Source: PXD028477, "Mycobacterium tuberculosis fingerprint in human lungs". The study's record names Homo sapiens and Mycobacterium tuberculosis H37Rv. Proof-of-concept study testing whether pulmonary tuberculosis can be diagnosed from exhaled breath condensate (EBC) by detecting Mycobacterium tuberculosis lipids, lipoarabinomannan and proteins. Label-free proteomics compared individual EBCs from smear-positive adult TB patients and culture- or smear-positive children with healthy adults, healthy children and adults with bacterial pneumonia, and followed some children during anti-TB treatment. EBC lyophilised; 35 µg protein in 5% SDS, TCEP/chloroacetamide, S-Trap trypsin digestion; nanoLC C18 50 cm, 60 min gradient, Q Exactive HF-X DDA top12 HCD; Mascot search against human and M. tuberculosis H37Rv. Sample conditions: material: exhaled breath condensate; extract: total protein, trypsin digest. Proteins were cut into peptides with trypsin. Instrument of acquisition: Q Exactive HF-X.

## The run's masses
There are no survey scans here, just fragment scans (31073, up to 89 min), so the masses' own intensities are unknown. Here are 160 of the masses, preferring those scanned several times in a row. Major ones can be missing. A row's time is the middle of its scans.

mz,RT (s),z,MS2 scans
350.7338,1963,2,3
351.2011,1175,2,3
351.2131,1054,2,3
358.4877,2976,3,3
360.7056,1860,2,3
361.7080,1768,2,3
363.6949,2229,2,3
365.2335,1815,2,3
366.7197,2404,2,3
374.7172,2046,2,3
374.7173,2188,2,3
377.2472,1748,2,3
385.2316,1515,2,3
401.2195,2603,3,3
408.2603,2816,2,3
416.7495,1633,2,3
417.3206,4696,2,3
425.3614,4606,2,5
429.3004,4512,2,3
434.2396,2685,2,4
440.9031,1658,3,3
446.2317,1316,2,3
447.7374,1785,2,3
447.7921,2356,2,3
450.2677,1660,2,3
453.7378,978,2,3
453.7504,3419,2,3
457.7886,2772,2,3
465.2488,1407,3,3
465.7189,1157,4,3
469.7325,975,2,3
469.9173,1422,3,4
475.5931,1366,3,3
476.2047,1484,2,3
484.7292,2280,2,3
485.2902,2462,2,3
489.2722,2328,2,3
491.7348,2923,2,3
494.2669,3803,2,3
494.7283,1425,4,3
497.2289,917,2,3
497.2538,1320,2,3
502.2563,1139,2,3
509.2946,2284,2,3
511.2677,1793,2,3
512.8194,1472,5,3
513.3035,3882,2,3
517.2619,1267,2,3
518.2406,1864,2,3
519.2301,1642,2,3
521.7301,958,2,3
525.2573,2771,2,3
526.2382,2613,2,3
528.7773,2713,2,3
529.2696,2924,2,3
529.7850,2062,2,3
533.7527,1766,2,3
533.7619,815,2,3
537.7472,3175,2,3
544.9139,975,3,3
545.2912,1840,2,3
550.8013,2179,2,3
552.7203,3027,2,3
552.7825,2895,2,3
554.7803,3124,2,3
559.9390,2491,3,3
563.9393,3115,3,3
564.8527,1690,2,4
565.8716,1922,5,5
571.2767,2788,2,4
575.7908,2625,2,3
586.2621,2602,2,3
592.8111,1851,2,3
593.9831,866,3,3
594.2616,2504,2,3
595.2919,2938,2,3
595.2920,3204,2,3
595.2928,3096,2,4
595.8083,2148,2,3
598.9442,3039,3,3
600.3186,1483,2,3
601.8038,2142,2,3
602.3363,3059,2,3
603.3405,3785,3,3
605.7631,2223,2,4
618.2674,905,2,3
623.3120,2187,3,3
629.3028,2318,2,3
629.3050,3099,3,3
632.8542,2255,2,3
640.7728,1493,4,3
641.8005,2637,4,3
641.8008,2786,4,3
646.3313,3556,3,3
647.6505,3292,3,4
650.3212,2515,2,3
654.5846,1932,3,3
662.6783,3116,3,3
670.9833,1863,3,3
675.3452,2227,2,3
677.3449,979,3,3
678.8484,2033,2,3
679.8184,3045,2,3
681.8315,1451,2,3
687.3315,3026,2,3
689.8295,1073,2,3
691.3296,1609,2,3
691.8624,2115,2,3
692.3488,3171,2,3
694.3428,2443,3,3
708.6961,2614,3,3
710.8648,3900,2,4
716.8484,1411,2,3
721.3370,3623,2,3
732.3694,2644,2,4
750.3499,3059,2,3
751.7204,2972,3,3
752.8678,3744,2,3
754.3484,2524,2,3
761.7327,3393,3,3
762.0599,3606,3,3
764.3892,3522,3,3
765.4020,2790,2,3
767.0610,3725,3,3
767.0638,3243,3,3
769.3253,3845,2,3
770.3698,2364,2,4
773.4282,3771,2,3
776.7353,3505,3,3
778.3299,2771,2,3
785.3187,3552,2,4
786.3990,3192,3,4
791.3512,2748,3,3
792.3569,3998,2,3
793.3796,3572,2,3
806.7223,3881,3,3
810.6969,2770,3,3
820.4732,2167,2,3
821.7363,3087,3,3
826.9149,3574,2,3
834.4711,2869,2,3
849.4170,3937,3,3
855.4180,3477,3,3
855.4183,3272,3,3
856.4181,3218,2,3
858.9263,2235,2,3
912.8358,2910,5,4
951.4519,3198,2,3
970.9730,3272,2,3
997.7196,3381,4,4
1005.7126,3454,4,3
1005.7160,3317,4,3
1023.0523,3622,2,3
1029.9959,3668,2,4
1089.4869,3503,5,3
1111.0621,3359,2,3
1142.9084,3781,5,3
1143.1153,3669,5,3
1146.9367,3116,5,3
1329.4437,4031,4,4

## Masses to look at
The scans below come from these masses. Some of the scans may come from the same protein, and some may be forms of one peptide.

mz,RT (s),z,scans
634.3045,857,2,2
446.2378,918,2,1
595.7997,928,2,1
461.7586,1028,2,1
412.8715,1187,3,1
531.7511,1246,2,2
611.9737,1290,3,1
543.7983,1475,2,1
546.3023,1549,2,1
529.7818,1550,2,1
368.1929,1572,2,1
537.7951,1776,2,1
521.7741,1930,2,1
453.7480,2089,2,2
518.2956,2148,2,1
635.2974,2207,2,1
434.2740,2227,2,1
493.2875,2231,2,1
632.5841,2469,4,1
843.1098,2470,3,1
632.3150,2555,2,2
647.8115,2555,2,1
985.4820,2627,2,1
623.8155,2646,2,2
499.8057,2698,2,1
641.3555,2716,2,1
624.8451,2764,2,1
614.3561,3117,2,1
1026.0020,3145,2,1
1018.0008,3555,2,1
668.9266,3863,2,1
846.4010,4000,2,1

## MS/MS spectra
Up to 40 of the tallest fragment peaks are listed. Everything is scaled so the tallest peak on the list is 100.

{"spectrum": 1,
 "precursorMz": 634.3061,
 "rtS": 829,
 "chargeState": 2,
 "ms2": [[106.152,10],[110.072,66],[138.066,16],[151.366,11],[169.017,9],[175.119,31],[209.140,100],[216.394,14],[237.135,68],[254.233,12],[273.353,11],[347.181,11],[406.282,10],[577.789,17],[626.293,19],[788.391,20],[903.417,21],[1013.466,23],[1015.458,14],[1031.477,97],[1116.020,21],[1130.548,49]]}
Explained peaks:
175.12,y(1)
788.39,y(7)
903.42,y(8)
1031.48,y(9)
1130.55,y(10)
237.14,b(2)
1013.47,y(9)-18
347.18,b(3)-18
209.14,a(2)
110.07,Imm-H
Interpretation: HVQDNAEEAVR
Confidence: very likely
Also possible: none in contention

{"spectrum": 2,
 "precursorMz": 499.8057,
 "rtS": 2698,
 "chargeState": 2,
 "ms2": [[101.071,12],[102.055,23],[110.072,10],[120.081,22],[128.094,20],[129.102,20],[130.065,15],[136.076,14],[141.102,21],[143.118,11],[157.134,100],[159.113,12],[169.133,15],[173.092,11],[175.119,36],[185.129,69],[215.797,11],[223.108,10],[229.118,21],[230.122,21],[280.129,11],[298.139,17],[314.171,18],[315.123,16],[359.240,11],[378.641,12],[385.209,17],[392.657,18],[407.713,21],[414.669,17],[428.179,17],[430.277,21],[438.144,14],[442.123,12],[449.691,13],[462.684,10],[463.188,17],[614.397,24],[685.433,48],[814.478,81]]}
Explained peaks:
175.12,y(1)
359.24,y(3)
430.28,y(4)
614.40,y(6)
685.43,y(7)
814.48,y(8)
185.13,b(2)
314.17,b(3)
385.21,b(4)
157.13,a(2)
102.06,Imm-E
Interpretation: AIEAIAAALR
Confidence: near certain
Also possible: none in contention

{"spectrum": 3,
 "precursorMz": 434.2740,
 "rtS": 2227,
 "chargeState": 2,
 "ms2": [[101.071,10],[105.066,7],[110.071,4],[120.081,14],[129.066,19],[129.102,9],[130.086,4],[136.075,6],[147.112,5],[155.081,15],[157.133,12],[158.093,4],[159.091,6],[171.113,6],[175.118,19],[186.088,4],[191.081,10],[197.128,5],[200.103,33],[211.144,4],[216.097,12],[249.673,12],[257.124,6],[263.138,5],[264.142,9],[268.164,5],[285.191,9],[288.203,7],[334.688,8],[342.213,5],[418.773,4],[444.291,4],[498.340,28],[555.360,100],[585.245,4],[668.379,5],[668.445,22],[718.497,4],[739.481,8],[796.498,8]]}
Explained peaks:
175.12,y(1)
288.20,y(2)
498.34,y(4)
249.67,y(4)^2
555.36,y(5)
668.45,y(6)
739.48,y(7)
796.50,y(8)
129.07,b(2)
200.10,b(3)
158.09,y(1)-17
101.07,a(2)
155.08,GP internal
171.11,LG internal
211.14,PL internal
268.16,LGP internal
Interpretation: AGALGPLIR
Confidence: near certain
Also possible: none in contention

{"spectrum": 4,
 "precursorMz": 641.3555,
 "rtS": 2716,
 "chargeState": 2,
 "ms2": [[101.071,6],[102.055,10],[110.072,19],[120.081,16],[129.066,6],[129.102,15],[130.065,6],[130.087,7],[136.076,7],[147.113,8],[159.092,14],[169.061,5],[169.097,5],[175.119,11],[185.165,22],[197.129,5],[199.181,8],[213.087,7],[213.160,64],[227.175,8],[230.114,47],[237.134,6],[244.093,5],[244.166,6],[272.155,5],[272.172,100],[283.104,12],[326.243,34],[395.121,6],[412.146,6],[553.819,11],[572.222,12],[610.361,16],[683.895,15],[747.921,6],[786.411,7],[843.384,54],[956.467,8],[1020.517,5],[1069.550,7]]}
Explained peaks:
175.12,y(1)
272.17,y(2)
843.38,y(7)
956.47,y(8)
1069.55,y(9)
213.16,b(2)
326.24,b(3)
185.17,a(2)
199.18,LL-28 internal
213.09,DP internal
227.18,LL internal
572.22,PEETD internal
102.06,Imm-E
Interpretation: VLLLPEETDPR
Confidence: near certain
Also possible: none in contention

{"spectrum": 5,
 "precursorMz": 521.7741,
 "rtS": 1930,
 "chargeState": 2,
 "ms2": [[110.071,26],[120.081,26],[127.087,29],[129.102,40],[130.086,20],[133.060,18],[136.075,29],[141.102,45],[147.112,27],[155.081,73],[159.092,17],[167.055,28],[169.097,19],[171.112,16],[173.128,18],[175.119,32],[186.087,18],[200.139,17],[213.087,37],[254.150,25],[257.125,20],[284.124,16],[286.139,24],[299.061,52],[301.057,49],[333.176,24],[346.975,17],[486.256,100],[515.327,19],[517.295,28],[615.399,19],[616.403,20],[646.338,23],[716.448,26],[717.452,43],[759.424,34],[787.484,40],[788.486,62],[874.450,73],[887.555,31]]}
Explained peaks:
147.11,y(1)
333.18,y(3)
517.30,y(5)
646.34,y(6)
759.42,y(7)
874.45,y(8)
486.26,y(9)^2
169.10,b(2)
284.12,b(3)
129.10,y(1)-18
130.09,y(1)-17
141.10,a(2)
Interpretation: APDLEALGEK
Confidence: near certain
Also possible: none in contention

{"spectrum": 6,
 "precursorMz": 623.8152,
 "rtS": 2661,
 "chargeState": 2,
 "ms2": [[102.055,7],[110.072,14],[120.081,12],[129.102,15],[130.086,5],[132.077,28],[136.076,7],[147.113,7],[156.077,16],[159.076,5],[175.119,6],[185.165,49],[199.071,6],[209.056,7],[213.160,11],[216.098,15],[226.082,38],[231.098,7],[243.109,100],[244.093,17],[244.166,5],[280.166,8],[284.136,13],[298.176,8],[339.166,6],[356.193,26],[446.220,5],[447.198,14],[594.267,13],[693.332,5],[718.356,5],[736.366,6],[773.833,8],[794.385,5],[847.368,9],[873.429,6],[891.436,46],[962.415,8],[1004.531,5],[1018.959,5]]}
Explained peaks:
156.08,y(1)
284.14,y(3)
447.20,y(4)
594.27,y(5)
693.33,y(6)
794.39,y(7)
891.44,y(8)
446.22,y(8)^2
1004.53,y(9)
243.11,b(2)
356.19,b(3)
873.43,y(8)-18
226.08,b(2)-17
339.17,b(3)-17
280.17,PTV-18 internal
298.18,PTV internal
110.07,Imm-H
120.08,Imm-F
136.08,Imm-Y
Interpretation: NQIPTVFYGAH
Confidence: near certain
Also possible: none in contention

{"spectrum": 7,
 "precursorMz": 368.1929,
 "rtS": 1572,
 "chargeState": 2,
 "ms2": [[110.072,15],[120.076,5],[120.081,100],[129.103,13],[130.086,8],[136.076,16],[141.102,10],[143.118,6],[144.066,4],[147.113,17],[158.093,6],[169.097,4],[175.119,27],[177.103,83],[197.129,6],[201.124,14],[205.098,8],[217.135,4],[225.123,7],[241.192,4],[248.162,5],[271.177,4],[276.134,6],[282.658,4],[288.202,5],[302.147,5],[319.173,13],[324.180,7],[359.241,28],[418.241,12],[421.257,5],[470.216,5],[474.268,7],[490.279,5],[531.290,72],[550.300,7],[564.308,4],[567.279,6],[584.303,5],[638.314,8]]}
Explained peaks:
175.12,y(1)
288.20,y(2)
359.24,y(3)
474.27,y(4)
531.29,y(5)
205.10,b(2)
158.09,y(1)-17
271.18,y(2)-17
177.10,a(2)
120.08,Imm-F
Interpretation: GFGDALR
Confidence: near certain
Also possible: none in contention

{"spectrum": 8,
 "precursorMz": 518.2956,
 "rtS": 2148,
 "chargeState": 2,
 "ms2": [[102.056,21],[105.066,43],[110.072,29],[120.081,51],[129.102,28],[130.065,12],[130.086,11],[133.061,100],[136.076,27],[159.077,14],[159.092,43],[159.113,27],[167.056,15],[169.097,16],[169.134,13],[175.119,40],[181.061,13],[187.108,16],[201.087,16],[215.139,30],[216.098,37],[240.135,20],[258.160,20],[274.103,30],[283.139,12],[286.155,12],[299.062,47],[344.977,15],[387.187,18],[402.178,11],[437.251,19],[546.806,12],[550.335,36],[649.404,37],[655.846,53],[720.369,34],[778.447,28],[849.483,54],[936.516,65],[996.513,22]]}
Explained peaks:
175.12,y(1)
437.25,y(3)
550.34,y(4)
649.40,y(5)
778.45,y(6)
849.48,y(7)
936.52,y(8)
187.11,b(2)
387.19,b(4)
169.10,b(2)-18
240.14,b(3)-18
159.11,a(2)
102.06,Imm-E
136.08,Imm-Y
Interpretation: VSAEVLYVR
Confidence: near certain
Also possible: none in contention

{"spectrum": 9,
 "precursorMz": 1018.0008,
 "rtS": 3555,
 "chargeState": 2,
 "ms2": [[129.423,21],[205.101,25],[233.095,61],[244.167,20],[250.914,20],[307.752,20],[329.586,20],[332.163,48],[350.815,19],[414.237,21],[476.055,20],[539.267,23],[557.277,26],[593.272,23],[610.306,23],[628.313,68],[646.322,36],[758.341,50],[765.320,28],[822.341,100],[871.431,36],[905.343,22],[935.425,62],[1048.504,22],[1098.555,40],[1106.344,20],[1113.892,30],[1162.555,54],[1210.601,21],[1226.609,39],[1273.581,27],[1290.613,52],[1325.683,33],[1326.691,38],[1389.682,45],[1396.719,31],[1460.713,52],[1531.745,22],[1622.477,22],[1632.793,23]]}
Explained peaks:
593.27,y(5)
765.32,y(7)
822.34,y(8)
935.43,y(9)
1048.50,y(10)
1162.56,y(11)
1290.61,y(12)
1389.68,y(13)
1460.71,y(14)
1531.75,y(15)
1632.79,y(16)
233.10,b(2)
332.16,b(3)
646.32,b(7)
758.34,y(8)-64
871.43,y(9)-64
1098.56,y(11)-64
1226.61,y(12)-64
1273.58,y(12)-17
1325.68,y(13)-64
1396.72,y(14)-64
557.28,b(6)-18
628.31,b(7)-18
205.10,a(2)
1326.69,y(13)-64 13C
Interpretation: TMVATAAVQNLLGGDEAM(ox)AR
Confidence: near certain
Also possible: none in contention

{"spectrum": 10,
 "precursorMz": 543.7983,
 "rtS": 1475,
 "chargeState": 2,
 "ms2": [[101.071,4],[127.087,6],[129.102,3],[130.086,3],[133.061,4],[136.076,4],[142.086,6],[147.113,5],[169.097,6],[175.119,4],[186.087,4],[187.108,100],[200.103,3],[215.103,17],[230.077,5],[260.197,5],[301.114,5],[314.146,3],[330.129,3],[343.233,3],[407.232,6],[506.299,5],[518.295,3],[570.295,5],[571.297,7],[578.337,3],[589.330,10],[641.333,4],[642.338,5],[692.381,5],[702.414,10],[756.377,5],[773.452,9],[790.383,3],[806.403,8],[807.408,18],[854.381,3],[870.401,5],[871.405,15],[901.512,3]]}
Explained peaks:
175.12,y(1)
518.30,y(4)
589.33,y(5)
702.41,y(6)
773.45,y(7)
901.51,y(8)
186.09,b(2)
314.15,b(3)
101.07,Imm-Q
Interpretation: ANQAIATLER
Confidence: very likely
Also possible: none in contention
Probably co-isolated: DVDNAYM(ox)IK [z=2] - y(1) 147.11, b(2) 215.10, y(2) 260.20, b(3) 330.13, y(3) 407.23, y(4) 570.30, y(5) 641.33, y(7) 870.40

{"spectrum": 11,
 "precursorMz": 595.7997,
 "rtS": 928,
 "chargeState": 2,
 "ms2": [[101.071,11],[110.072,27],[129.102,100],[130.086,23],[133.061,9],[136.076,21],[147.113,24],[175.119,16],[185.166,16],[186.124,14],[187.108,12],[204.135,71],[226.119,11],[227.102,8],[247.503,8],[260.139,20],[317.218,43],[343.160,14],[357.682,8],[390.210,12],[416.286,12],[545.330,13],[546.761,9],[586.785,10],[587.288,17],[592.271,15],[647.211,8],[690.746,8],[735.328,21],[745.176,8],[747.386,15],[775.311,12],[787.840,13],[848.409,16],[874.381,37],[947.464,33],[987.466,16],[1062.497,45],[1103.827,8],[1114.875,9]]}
Explained peaks:
147.11,y(1)
204.14,y(2)
317.22,y(3)
416.29,y(4)
545.33,y(5)
747.39,y(7)
947.46,y(9)
1062.50,y(10)
775.31,b(7)
874.38,b(8)
987.47,b(9)
129.10,y(1)-18
130.09,y(1)-17
186.12,y(2)-18
187.11,y(2)-17
226.12,b(2)-18
227.10,b(2)-17
587.29,p-17^2
Interpretation: KDAESDEVLGK
Confidence: near certain
Also possible: none in contention

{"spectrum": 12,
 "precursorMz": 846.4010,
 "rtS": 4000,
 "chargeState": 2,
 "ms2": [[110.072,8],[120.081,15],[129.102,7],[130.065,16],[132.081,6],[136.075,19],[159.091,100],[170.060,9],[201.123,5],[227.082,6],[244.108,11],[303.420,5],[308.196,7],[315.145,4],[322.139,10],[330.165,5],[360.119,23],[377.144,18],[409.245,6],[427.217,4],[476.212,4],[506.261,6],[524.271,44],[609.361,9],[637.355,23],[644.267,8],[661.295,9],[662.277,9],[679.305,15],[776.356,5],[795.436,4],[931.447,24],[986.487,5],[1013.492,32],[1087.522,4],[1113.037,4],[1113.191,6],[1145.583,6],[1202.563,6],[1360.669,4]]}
Explained peaks:
377.14,y(3)
1013.49,y(9)
322.14,b(3)
679.31,b(7)
776.36,b(8)
986.49,b(10)
1202.56,b(12)
476.21,b(5)-18
661.30,b(7)-18
662.28,b(7)-17
244.11,WG internal
308.20,PPI internal
330.17,ITD internal
409.25,PPIT internal
427.22,PITD internal
524.27,PPITD internal
637.36,PPITDI internal
136.08,Imm-Y
159.09,Imm-W
Interpretation: TGYATNAPPITDIWGD
Confidence: very likely
Also possible: none in contention

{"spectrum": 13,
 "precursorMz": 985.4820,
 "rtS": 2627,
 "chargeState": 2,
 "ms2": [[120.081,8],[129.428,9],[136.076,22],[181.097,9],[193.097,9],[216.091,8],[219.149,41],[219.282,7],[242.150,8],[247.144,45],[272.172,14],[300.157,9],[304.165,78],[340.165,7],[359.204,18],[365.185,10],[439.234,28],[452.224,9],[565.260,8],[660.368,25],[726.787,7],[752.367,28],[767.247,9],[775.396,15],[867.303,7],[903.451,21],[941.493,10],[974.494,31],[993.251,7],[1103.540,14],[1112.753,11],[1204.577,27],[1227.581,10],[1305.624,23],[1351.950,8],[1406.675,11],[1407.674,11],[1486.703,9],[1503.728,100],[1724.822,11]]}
Explained peaks:
272.17,y(2)
359.20,y(3)
660.37,y(6)
775.40,y(7)
903.45,y(8)
974.49,y(9)
1103.54,y(10)
1204.58,y(11)
1305.62,y(12)
1406.68,y(13)
1503.73,y(14)
752.37,y(14)^2
247.14,b(2)
304.17,b(3)
1486.70,y(14)-17
219.15,a(2)
300.16,PTT internal
120.08,Imm-F
136.08,Imm-Y
1407.67,y(13) 13C
Interpretation: VFGYPTTTEAQDSTLSPR
Confidence: near certain
Also possible: none in contention

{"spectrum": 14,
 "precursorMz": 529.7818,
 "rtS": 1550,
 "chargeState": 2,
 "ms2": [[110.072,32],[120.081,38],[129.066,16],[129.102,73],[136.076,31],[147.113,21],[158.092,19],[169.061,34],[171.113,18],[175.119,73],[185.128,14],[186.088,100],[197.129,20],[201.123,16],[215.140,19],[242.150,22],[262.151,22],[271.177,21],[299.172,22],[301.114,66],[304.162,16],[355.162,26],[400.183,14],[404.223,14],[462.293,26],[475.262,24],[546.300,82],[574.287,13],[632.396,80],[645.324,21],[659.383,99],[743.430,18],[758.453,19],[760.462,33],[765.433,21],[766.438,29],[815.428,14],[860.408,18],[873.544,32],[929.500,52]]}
Explained peaks:
175.12,y(1)
404.22,y(4)
475.26,y(5)
546.30,y(6)
659.38,y(7)
758.45,y(8)
186.09,b(2)
301.11,b(3)
400.18,b(4)
169.06,b(2)-17
158.09,a(2)
185.13,IA internal
Interpretation: ANDVIAAATGR
Confidence: near certain
Also possible: none in contention

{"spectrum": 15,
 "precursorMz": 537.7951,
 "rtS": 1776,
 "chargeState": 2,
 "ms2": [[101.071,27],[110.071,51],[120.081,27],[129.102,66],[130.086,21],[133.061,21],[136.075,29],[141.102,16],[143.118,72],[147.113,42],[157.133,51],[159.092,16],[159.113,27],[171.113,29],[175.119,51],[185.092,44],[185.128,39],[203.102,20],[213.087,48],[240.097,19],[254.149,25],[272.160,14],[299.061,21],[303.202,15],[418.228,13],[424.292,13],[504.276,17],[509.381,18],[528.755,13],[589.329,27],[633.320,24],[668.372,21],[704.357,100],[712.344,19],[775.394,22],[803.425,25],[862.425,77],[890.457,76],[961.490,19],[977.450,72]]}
Explained peaks:
175.12,y(1)
504.28,y(4)
633.32,y(5)
704.36,y(6)
803.43,y(7)
890.46,y(8)
961.49,y(9)
185.13,b(2)
272.16,b(3)
254.15,b(3)-18
157.13,a(2)
Interpretation: LASVAESLER
Confidence: near certain
Also possible: none in contention

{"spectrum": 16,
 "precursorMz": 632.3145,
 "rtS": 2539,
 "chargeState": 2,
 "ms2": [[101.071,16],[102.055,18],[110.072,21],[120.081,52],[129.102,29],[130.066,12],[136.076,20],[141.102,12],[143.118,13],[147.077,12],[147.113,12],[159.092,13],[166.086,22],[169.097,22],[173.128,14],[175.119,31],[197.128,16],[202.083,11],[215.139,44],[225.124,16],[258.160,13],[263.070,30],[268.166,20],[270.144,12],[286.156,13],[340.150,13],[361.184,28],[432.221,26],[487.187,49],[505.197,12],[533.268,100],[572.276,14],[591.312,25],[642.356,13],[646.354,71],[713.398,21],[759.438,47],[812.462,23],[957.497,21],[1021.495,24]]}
Explained peaks:
175.12,y(1)
361.18,y(3)
432.22,y(4)
533.27,y(5)
646.35,y(6)
759.44,y(7)
1021.50,y(9)
505.20,b(4)
957.50,y(9)-64
225.12,b(2)-18
340.15,b(3)-18
487.19,b(4)-18
102.06,a(1)
215.14,a(2)
263.07,DM(ox) internal
Interpretation: ELDM(ox)LLTAGER
Confidence: near certain
Also possible: none in contention

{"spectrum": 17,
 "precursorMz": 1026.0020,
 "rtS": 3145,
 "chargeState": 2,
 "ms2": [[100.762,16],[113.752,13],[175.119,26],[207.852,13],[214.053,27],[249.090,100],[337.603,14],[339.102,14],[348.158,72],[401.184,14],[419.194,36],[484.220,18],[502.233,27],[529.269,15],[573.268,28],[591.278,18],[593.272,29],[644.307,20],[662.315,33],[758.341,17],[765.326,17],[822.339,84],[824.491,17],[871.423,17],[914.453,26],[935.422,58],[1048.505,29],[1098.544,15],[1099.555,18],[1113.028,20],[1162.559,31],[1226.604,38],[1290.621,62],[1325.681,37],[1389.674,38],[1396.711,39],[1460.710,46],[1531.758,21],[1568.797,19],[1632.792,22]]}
Compared with scan 9, this peptide measures about 16.00 Da heavier. The peaks in common include that scan's y(9), y(10), y(11), y(12), y(13), y(14), y(15) and y(16). Shifted by that mass: scan 9's b(2) to 249.09, b(3) to 348.16, b(7) to 662.32.
Explained peaks:
175.12,y(1)
593.27,y(5)
765.33,y(7)
822.34,y(8)
935.42,y(9)
1048.51,y(10)
1162.56,y(11)
1290.62,y(12)
1389.67,y(13)
1460.71,y(14)
1531.76,y(15)
1632.79,y(16)
249.09,b(2)
348.16,b(3)
419.19,b(4)
591.28,b(6)
662.32,b(7)
529.27,y(5)-64
758.34,y(8)-64
1226.60,y(12)-64
1396.71,y(14)-64
1568.80,y(16)-64
401.18,b(4)-18
502.23,b(5)-18
573.27,b(6)-18
644.31,b(7)-18
871.42,b(9)-18
1098.54,b(11)-18
1099.56,b(11)-17
1325.68,b(14)-18
Interpretation: TM(ox)VATAAVQNLLGGDEAM(ox)AR
Confidence: near certain
Also possible: none in contention

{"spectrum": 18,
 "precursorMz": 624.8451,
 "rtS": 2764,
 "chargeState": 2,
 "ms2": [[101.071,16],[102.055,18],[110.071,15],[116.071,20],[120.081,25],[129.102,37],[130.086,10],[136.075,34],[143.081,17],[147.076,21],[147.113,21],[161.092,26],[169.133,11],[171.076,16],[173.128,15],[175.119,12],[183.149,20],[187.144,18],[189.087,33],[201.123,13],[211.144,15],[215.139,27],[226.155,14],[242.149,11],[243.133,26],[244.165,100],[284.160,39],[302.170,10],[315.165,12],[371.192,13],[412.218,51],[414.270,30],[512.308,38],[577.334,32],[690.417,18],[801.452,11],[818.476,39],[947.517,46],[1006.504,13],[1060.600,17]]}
Explained peaks:
147.11,y(1)
244.17,y(2)
414.27,y(4)
577.33,y(5)
690.42,y(6)
818.48,y(7)
947.52,y(8)
1060.60,y(9)
189.09,b(2)
302.17,b(3)
129.10,y(1)-18
130.09,y(1)-17
226.16,y(2)-18
801.45,y(7)-17
171.08,b(2)-18
284.16,b(3)-18
161.09,a(2)
183.15,LP-28 internal
187.14,TL-28 internal
211.14,LP internal
215.14,TL internal
242.15,QI internal
243.13,LE internal
371.19,LEQ internal
101.07,Imm-Q
102.06,Imm-E
136.08,Imm-Y
Interpretation: STLEQIYGLPK
Confidence: near certain
Also possible: none in contention

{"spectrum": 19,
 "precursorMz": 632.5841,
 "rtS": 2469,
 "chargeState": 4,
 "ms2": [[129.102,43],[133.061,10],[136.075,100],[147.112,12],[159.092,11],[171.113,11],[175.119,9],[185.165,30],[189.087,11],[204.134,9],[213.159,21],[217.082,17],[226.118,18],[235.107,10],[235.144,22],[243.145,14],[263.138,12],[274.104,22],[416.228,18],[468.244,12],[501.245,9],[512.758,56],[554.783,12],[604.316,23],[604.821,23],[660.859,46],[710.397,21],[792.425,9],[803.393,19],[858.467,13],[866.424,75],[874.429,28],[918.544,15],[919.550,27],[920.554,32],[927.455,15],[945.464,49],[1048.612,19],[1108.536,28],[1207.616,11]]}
Explained peaks:
147.11,y(1)
204.13,y(2)
468.24,y(4)
866.42,y(8)
554.78,y(10)^2
604.32,y(11)^2
660.86,y(12)^2
710.40,y(13)^2
803.39,b(7)
874.43,b(8)
945.46,b(9)
1108.54,b(10)
129.10,y(1)-18
927.46,b(9)-18
185.17,VI-28 internal
213.16,VI internal
235.11,YA internal
235.14,VY-28 internal
243.15,NK internal
263.14,VY internal
136.08,Imm-Y
604.82,y(11)^2 13C
Interpretation: KPEVYADAAYVIVNKPATEYTGK
Confidence: near certain
Also possible: none in contention

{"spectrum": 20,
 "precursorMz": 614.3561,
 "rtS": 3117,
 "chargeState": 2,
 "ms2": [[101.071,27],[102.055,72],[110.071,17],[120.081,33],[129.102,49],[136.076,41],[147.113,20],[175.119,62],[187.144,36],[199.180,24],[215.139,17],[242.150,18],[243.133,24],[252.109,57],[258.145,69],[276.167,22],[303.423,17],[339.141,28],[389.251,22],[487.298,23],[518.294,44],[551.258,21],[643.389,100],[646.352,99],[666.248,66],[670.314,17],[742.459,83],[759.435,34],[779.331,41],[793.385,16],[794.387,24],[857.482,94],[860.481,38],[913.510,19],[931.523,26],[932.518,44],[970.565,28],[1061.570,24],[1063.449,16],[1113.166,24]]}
Explained peaks:
175.12,y(1)
487.30,y(4)
643.39,y(6)
742.46,y(7)
857.48,y(8)
970.57,y(9)
258.15,b(3)
101.07,Imm-Q
Interpretation: SGLLDVGVIQAR
Confidence: near certain
Also possible: none in contention
Probably co-isolated: NHSPDDIEATIQEITR [z=3] - b(2) 252.11, y(2) 276.17, b(3) 339.14, y(3) 389.25, y(4) 518.29, y(5) 646.35, b(6) 666.25, y(6) 759.44, b(7) 779.33, y(7) 860.48, y(8) 931.52

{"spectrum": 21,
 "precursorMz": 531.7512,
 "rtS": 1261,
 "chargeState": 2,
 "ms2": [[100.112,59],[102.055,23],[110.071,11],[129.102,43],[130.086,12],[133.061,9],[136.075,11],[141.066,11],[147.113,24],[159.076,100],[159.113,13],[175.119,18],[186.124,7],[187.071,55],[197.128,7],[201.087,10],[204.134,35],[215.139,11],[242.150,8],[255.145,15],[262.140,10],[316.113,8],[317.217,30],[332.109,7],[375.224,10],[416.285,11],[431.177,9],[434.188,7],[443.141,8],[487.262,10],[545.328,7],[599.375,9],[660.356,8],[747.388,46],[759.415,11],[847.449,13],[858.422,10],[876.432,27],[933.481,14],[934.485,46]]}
Relative to scan 11, the neutral mass is about 128.10 Da lighter. The peaks in common include that scan's y(1), y(2), y(3), y(4), y(5) and y(7).
Explained peaks:
147.11,y(1)
204.13,y(2)
317.22,y(3)
416.29,y(4)
545.33,y(5)
660.36,y(6)
747.39,y(7)
876.43,y(8)
187.07,b(2)
316.11,b(3)
129.10,y(1)-18
130.09,y(1)-17
186.12,y(2)-18
858.42,y(8)-18
159.08,a(2)
201.09,AE internal
332.11,ESD internal
431.18,SDEV internal
102.06,Imm-E
Interpretation: DAESDEVLGK
Confidence: near certain
Also possible: none in contention

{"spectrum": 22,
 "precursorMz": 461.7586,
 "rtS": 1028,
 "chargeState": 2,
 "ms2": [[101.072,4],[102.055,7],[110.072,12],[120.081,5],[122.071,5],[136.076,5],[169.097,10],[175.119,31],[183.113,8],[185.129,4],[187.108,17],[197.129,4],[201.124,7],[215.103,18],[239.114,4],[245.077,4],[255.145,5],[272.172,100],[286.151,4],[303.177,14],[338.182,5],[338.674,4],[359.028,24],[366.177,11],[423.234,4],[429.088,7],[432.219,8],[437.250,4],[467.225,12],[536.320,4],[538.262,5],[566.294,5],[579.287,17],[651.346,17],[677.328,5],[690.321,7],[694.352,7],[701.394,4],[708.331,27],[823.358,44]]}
Explained peaks:
175.12,y(1)
272.17,y(2)
185.13,b(2)
423.23,b(4)
536.32,b(5)
651.35,b(6)
255.15,y(2)-17
366.18,HLD internal
467.23,THLD internal
110.07,Imm-H
Interpretation: LATHLDPR
Confidence: near certain
Also possible: none in contention

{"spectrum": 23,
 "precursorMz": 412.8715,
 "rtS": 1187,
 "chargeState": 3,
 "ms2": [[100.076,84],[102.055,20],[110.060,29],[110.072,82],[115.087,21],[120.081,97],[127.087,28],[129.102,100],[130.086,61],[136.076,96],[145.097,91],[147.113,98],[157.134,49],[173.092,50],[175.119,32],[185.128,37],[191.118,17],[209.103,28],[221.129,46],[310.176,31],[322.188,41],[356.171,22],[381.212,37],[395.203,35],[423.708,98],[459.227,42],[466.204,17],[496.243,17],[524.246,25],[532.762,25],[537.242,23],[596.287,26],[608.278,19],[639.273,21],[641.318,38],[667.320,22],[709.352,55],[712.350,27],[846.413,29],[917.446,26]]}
Explained peaks:
147.11,y(1)
310.18,y(2)
381.21,y(3)
496.24,y(4)
709.35,y(6)
846.41,y(7)
423.71,y(7)^2
917.45,y(8)
459.23,y(8)^2
532.76,y(9)^2
173.09,b(2)
129.10,y(1)-18
130.09,y(1)-17
524.25,y(9)-17^2
537.24,b(10)-17^2
145.10,a(2)
209.10,AH internal
356.17,FAH internal
466.20,HNVD internal
110.07,Imm-H
120.08,Imm-F
136.08,Imm-Y
Interpretation: ATFAHNVDAYK
Confidence: near certain
Also possible: none in contention

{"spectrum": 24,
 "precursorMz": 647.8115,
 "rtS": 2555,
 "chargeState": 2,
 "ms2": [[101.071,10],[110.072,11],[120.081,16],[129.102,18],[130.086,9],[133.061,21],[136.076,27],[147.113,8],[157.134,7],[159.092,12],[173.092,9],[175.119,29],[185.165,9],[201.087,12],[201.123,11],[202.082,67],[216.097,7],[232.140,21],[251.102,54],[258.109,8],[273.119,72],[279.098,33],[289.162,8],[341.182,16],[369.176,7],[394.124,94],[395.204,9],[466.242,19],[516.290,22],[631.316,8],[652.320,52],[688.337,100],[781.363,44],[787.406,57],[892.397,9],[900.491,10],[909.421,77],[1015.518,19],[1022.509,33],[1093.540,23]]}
Explained peaks:
175.12,y(1)
232.14,y(2)
395.20,y(3)
466.24,y(4)
652.32,y(5)
781.36,y(6)
909.42,y(7)
1022.51,y(8)
1093.54,y(9)
202.08,b(2)
273.12,b(3)
892.40,y(7)-17
369.18,b(4)-17
258.11,QE internal
101.07,Imm-Q
136.08,Imm-Y
159.09,Imm-W
Interpretation: SNALQEWAYGR
Confidence: near certain
Also possible: none in contention

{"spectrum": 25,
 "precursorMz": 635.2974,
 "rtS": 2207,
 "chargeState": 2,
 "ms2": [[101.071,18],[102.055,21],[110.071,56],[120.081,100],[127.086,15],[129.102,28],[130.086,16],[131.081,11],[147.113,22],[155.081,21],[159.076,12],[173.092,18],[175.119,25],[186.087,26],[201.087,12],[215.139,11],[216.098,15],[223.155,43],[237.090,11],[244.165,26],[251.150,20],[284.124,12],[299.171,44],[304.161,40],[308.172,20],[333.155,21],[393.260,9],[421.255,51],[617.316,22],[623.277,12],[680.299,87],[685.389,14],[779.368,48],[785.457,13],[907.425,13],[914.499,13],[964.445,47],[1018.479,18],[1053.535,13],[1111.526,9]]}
Explained peaks:
175.12,y(1)
304.16,y(2)
623.28,y(5)
680.30,y(6)
779.37,y(7)
907.43,y(8)
964.45,y(9)
159.08,b(2)
131.08,a(2)
333.16,FGQ internal
101.07,Imm-Q
102.06,Imm-E
120.08,Imm-F
Interpretation: SAFGQVGGFDER
Confidence: near certain
Also possible: none in contention

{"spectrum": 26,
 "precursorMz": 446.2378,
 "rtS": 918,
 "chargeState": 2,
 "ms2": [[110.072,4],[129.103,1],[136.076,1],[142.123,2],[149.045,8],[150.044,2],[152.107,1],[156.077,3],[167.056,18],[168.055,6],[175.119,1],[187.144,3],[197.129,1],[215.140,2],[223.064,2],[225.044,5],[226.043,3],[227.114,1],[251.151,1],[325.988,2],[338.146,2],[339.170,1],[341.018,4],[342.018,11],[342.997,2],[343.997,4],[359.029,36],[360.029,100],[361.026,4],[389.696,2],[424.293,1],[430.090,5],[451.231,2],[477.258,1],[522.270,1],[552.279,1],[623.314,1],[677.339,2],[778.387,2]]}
Explained peaks:
156.08,y(1)
227.11,y(2)
477.26,y(4)
677.34,y(6)
339.17,y(6)^2
778.39,y(7)
389.70,y(7)^2
215.14,b(2)
552.28,b(5)
197.13,b(2)-18
187.14,a(2)
110.07,Imm-H
Interpretation: LTAEHLAH
Confidence: very likely
Also possible: none in contention

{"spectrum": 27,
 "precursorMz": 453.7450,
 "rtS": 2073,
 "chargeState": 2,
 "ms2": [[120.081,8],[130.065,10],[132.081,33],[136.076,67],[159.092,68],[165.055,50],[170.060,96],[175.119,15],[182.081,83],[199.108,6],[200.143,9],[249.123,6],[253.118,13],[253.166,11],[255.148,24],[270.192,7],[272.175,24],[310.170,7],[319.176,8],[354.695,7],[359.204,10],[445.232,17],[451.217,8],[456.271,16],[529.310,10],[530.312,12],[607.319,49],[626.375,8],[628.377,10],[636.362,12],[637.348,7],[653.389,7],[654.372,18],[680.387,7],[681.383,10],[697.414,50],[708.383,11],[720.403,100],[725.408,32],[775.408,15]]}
Explained peaks:
182.08,y(1)
253.12,y(2)
451.22,y(4)
607.32,y(5)
720.40,y(6)
456.27,b(3)
654.37,b(5)
725.41,b(6)
636.36,b(5)-18
637.35,b(5)-17
319.18,b(5)-17^2
708.38,b(6)-17
354.70,b(6)-17^2
272.18,a(2)
626.38,a(5)
697.41,a(6)
445.23,p-17^2
199.11,PT internal
270.19,LR internal
136.08,Imm-Y
159.09,Imm-W
Interpretation: WLRPTAY
Confidence: near certain
Also possible: none in contention

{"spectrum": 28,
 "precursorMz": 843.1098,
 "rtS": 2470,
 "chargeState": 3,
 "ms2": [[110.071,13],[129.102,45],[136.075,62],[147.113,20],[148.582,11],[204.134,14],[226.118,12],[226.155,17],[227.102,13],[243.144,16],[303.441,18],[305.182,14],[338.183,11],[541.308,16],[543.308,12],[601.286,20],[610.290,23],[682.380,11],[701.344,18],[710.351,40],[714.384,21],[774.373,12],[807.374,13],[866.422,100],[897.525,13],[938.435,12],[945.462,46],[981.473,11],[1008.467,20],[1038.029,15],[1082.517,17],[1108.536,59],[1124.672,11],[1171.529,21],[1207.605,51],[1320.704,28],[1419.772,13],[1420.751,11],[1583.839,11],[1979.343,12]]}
The same neutral mass as scan 19, at another charge and at about the same time. Recurring here: scan 19's b(9), b(10), y(1), y(2) and y(8).
Explained peaks:
147.11,y(1)
204.13,y(2)
305.18,y(3)
866.42,y(8)
226.16,b(2)
945.46,b(9)
1108.54,b(10)
1207.61,b(11)
1320.70,b(12)
1419.77,b(13)
129.10,y(1)-18
227.10,PE internal
243.14,NK internal
136.08,Imm-Y
Interpretation: KPEVYADAAYVIVNKPATEYTGK
Confidence: very likely
Also possible: none in contention

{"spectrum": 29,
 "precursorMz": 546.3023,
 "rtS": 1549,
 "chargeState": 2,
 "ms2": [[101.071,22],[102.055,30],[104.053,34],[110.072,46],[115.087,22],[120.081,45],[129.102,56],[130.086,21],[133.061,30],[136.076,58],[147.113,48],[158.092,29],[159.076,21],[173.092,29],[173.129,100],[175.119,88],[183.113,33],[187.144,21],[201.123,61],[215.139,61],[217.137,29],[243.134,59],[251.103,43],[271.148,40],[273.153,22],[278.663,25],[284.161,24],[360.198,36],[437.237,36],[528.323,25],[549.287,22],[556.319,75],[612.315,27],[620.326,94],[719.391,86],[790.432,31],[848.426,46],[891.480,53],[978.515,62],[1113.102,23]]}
Explained peaks:
147.11,y(1)
549.29,y(5)
620.33,y(6)
719.39,y(7)
360.20,y(7)^2
790.43,y(8)
891.48,y(9)
978.52,y(10)
201.12,b(2)
129.10,y(1)-18
130.09,y(1)-17
437.24,y(9)-18^2
183.11,b(2)-18
284.16,b(3)-18
173.13,a(2)
159.08,AS internal
173.09,TA internal
Interpretation: ISTAVASDLSK
Confidence: near certain
Also possible: none in contention

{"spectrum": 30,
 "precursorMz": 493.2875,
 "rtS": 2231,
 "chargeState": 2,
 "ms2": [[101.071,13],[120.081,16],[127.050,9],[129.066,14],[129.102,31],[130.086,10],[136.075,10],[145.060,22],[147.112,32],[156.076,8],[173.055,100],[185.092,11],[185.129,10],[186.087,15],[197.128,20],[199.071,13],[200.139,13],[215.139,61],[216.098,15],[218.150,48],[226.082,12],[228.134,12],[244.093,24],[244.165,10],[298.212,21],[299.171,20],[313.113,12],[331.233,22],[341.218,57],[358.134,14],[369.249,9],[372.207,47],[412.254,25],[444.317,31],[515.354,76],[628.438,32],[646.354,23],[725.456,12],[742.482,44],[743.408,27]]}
Explained peaks:
147.11,y(1)
218.15,y(2)
331.23,y(3)
444.32,y(4)
515.35,y(5)
628.44,y(6)
742.48,y(7)
173.06,b(2)
244.09,b(3)
358.13,b(4)
129.10,y(1)-18
130.09,y(1)-17
200.14,y(2)-18
725.46,y(7)-17
226.08,b(3)-18
145.06,a(2)
216.10,a(3)
101.07,GA-28 internal
129.07,GA internal
185.13,IA internal
186.09,AN internal
228.13,NI internal
298.21,IAL internal
299.17,ANI internal
369.25,ALIA internal
Interpretation: DGANIALIAK
Confidence: near certain
Also possible: none in contention
Probably co-isolated: EIPSFAPPK [z=2] - y(2) 244.17, y(3) 341.22, y(4) 412.25, y(6) 646.35, y(7) 743.41

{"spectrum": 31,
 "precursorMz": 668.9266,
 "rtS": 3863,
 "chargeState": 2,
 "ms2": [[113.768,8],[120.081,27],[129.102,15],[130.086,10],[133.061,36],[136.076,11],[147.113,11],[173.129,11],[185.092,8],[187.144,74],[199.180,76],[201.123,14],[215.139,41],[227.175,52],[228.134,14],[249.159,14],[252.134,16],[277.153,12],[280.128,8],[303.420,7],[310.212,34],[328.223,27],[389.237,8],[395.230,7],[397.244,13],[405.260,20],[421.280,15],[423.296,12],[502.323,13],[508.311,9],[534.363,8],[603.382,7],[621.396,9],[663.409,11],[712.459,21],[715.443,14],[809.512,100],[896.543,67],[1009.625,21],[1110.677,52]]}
Explained peaks:
147.11,y(1)
389.24,y(3)
502.32,y(4)
712.46,y(6)
809.51,y(7)
405.26,y(7)^2
896.54,y(8)
1009.63,y(9)
1110.68,y(10)
227.18,b(2)
328.22,b(3)
129.10,y(1)-18
130.09,y(1)-17
603.38,y(11)-18^2
310.21,b(3)-18
423.30,b(4)-18
199.18,a(2)
173.13,LS-28 internal
185.09,SP internal
187.14,LT-28 internal
201.12,LS internal
215.14,LT internal
395.23,LSPP internal
421.28,PPIL internal
534.36,PPILL internal
663.41,PPILLE internal
Interpretation: ILTLSPPILLEK
Confidence: near certain
Also possible: none in contention

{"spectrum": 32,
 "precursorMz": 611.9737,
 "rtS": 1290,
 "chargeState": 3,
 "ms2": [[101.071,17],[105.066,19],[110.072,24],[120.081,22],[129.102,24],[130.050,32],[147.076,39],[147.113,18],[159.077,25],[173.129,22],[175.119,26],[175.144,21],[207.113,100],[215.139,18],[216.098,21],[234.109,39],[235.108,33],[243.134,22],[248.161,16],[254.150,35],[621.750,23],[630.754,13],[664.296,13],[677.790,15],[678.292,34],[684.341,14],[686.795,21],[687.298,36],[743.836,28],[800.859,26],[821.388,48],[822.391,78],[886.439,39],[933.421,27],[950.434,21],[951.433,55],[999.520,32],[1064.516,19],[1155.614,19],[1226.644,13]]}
Explained peaks:
147.11,y(1)
684.34,y(7)
886.44,y(9)
999.52,y(10)
1155.61,y(12)
1226.64,y(13)
235.11,b(2)
129.10,y(1)-18
207.11,a(2)
101.07,Imm-Q
110.07,Imm-H
120.08,Imm-F
Interpretation: SFTGSQAGVITTGTHGNAK
Confidence: very likely
Also possible: none in contention

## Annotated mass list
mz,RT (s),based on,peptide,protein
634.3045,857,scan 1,HVQDNAEEAVR,oplA
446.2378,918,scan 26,LTAEHLAH,Rv2953
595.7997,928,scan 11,KDAESDEVLGK,mihF
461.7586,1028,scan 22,LATHLDPR,Conserved protein (O53749)
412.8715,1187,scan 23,ATFAHNVDAYK,Rv2953
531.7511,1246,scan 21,DAESDEVLGK,mihF
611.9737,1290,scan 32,SFTGSQAGVITTGTHGNAK,ask
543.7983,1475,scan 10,ANQAIATLER,disA
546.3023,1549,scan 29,ISTAVASDLSK,eccD5
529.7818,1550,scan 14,ANDVIAAATGR,Possible glycosyl hydrolase (O53444)
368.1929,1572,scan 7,GFGDALR,oplA
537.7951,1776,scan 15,LASVAESLER,oplA
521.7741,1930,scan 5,APDLEALGEK,oplA
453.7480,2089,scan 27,WLRPTAY,Possible iron-regulated short-chain dehydrogenase/reductase (O05842)
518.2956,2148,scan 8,VSAEVLYVR,Rv0474
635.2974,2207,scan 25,SAFGQVGGFDER,wbbL
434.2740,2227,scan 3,AGALGPLIR,wbbL
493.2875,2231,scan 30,DGANIALIAK,Possible iron-regulated short-chain dehydrogenase/reductase (O05842)
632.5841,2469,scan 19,KPEVYADAAYVIVNKPATEYTGK,Possible iron-regulated short-chain dehydrogenase/reductase (O05842)
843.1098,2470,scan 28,KPEVYADAAYVIVNKPATEYTGK,Possible iron-regulated short-chain dehydrogenase/reductase (O05842)
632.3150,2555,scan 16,ELDM(ox)LLTAGER,ask
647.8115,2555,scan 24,SNALQEWAYGR,Rv2953
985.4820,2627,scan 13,VFGYPTTTEAQDSTLSPR,disA
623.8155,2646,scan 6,NQIPTVFYGAH,sapM
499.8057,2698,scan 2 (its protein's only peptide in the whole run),AIEAIAAALR,cysteine-S-conjugate beta-lyase (O53620) (rests on one peptide)
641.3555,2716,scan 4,VLLLPEETDPR,DUF6036 domain-containing protein (I6WZ83)
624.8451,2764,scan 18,STLEQIYGLPK,sapM
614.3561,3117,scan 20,SGLLDVGVIQAR,DUF6036 domain-containing protein (I6WZ83)
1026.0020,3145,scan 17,TM(ox)VATAAVQNLLGGDEAM(ox)AR,Possible iron-regulated short-chain dehydrogenase/reductase (O05842)
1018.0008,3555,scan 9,TMVATAAVQNLLGGDEAM(ox)AR,Possible iron-regulated short-chain dehydrogenase/reductase (O05842)
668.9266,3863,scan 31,ILTLSPPILLEK,Possible iron-regulated short-chain dehydrogenase/reductase (O05842)
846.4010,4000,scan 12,TGYATNAPPITDIWGD,sapM

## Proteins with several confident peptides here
- Scans 1, 5, 7 and 15: 4 peptides of Probable 5-oxoprolinase OplA (5-oxo-L-prolinase) (Pyroglutamase) (5-OPASE) (oplA, P95223, Mycobacterium tuberculosis). These scans cover residues 91-97, 137-146, 507-516 and 910-920 of its 1209 residues.
- Scans 3 and 25: 2 peptides of N-acetylglucosaminyl-diphospho-decaprenol L-rhamnosyltransferase (wbbL, P9WMY3, Mycobacterium tuberculosis). These scans cover residues 122-130 and 193-204 of its 307 residues.
- Scans 4 and 20: 2 peptides of DUF6036 domain-containing protein (Rv0743c, I6WZ83, Mycobacterium tuberculosis). These scans cover residues 144-166 of its 185 residues.
- Scans 6, 12 and 18: 3 peptides of Phosphatidylinositol-3-phosphatase (sapM, O53361, Mycobacterium tuberculosis). These scans cover residues 246-256 and 273-299 of its 299 residues.
- Scans 9, 17, 19, 27, 28, 30 and 31: 5 peptides of Possible iron-regulated short-chain dehydrogenase/reductase (Rv3224, O05842, Mycobacterium tuberculosis). These scans cover residues 28-37, 143-154, 156-162, 194-213 and 216-238 of its 282 residues.
- Scans 10 and 13: 2 peptides of DNA integrity scanning protein DisA (disA, P9WNW5, Mycobacterium tuberculosis). These scans cover residues 151-160 and 275-292 of its 358 residues.
- Scans 11 and 21: 2 peptides of Integration host factor (mihF, P71658, Mycobacterium tuberculosis). These scans cover residues 44-54 of its 105 residues.
- Scans 16 and 32: 2 peptides of Aspartokinase (ask, P9WPX3, Mycobacterium tuberculosis). These scans cover residues 65-75 and 94-112 of its 421 residues.
- Scans 23, 24 and 26: 3 peptides of Trans-acting enoyl reductase (Rv2953, P9WGV5, Mycobacterium tuberculosis). These scans cover residues 22-29, 261-271 and 354-364 of its 418 residues.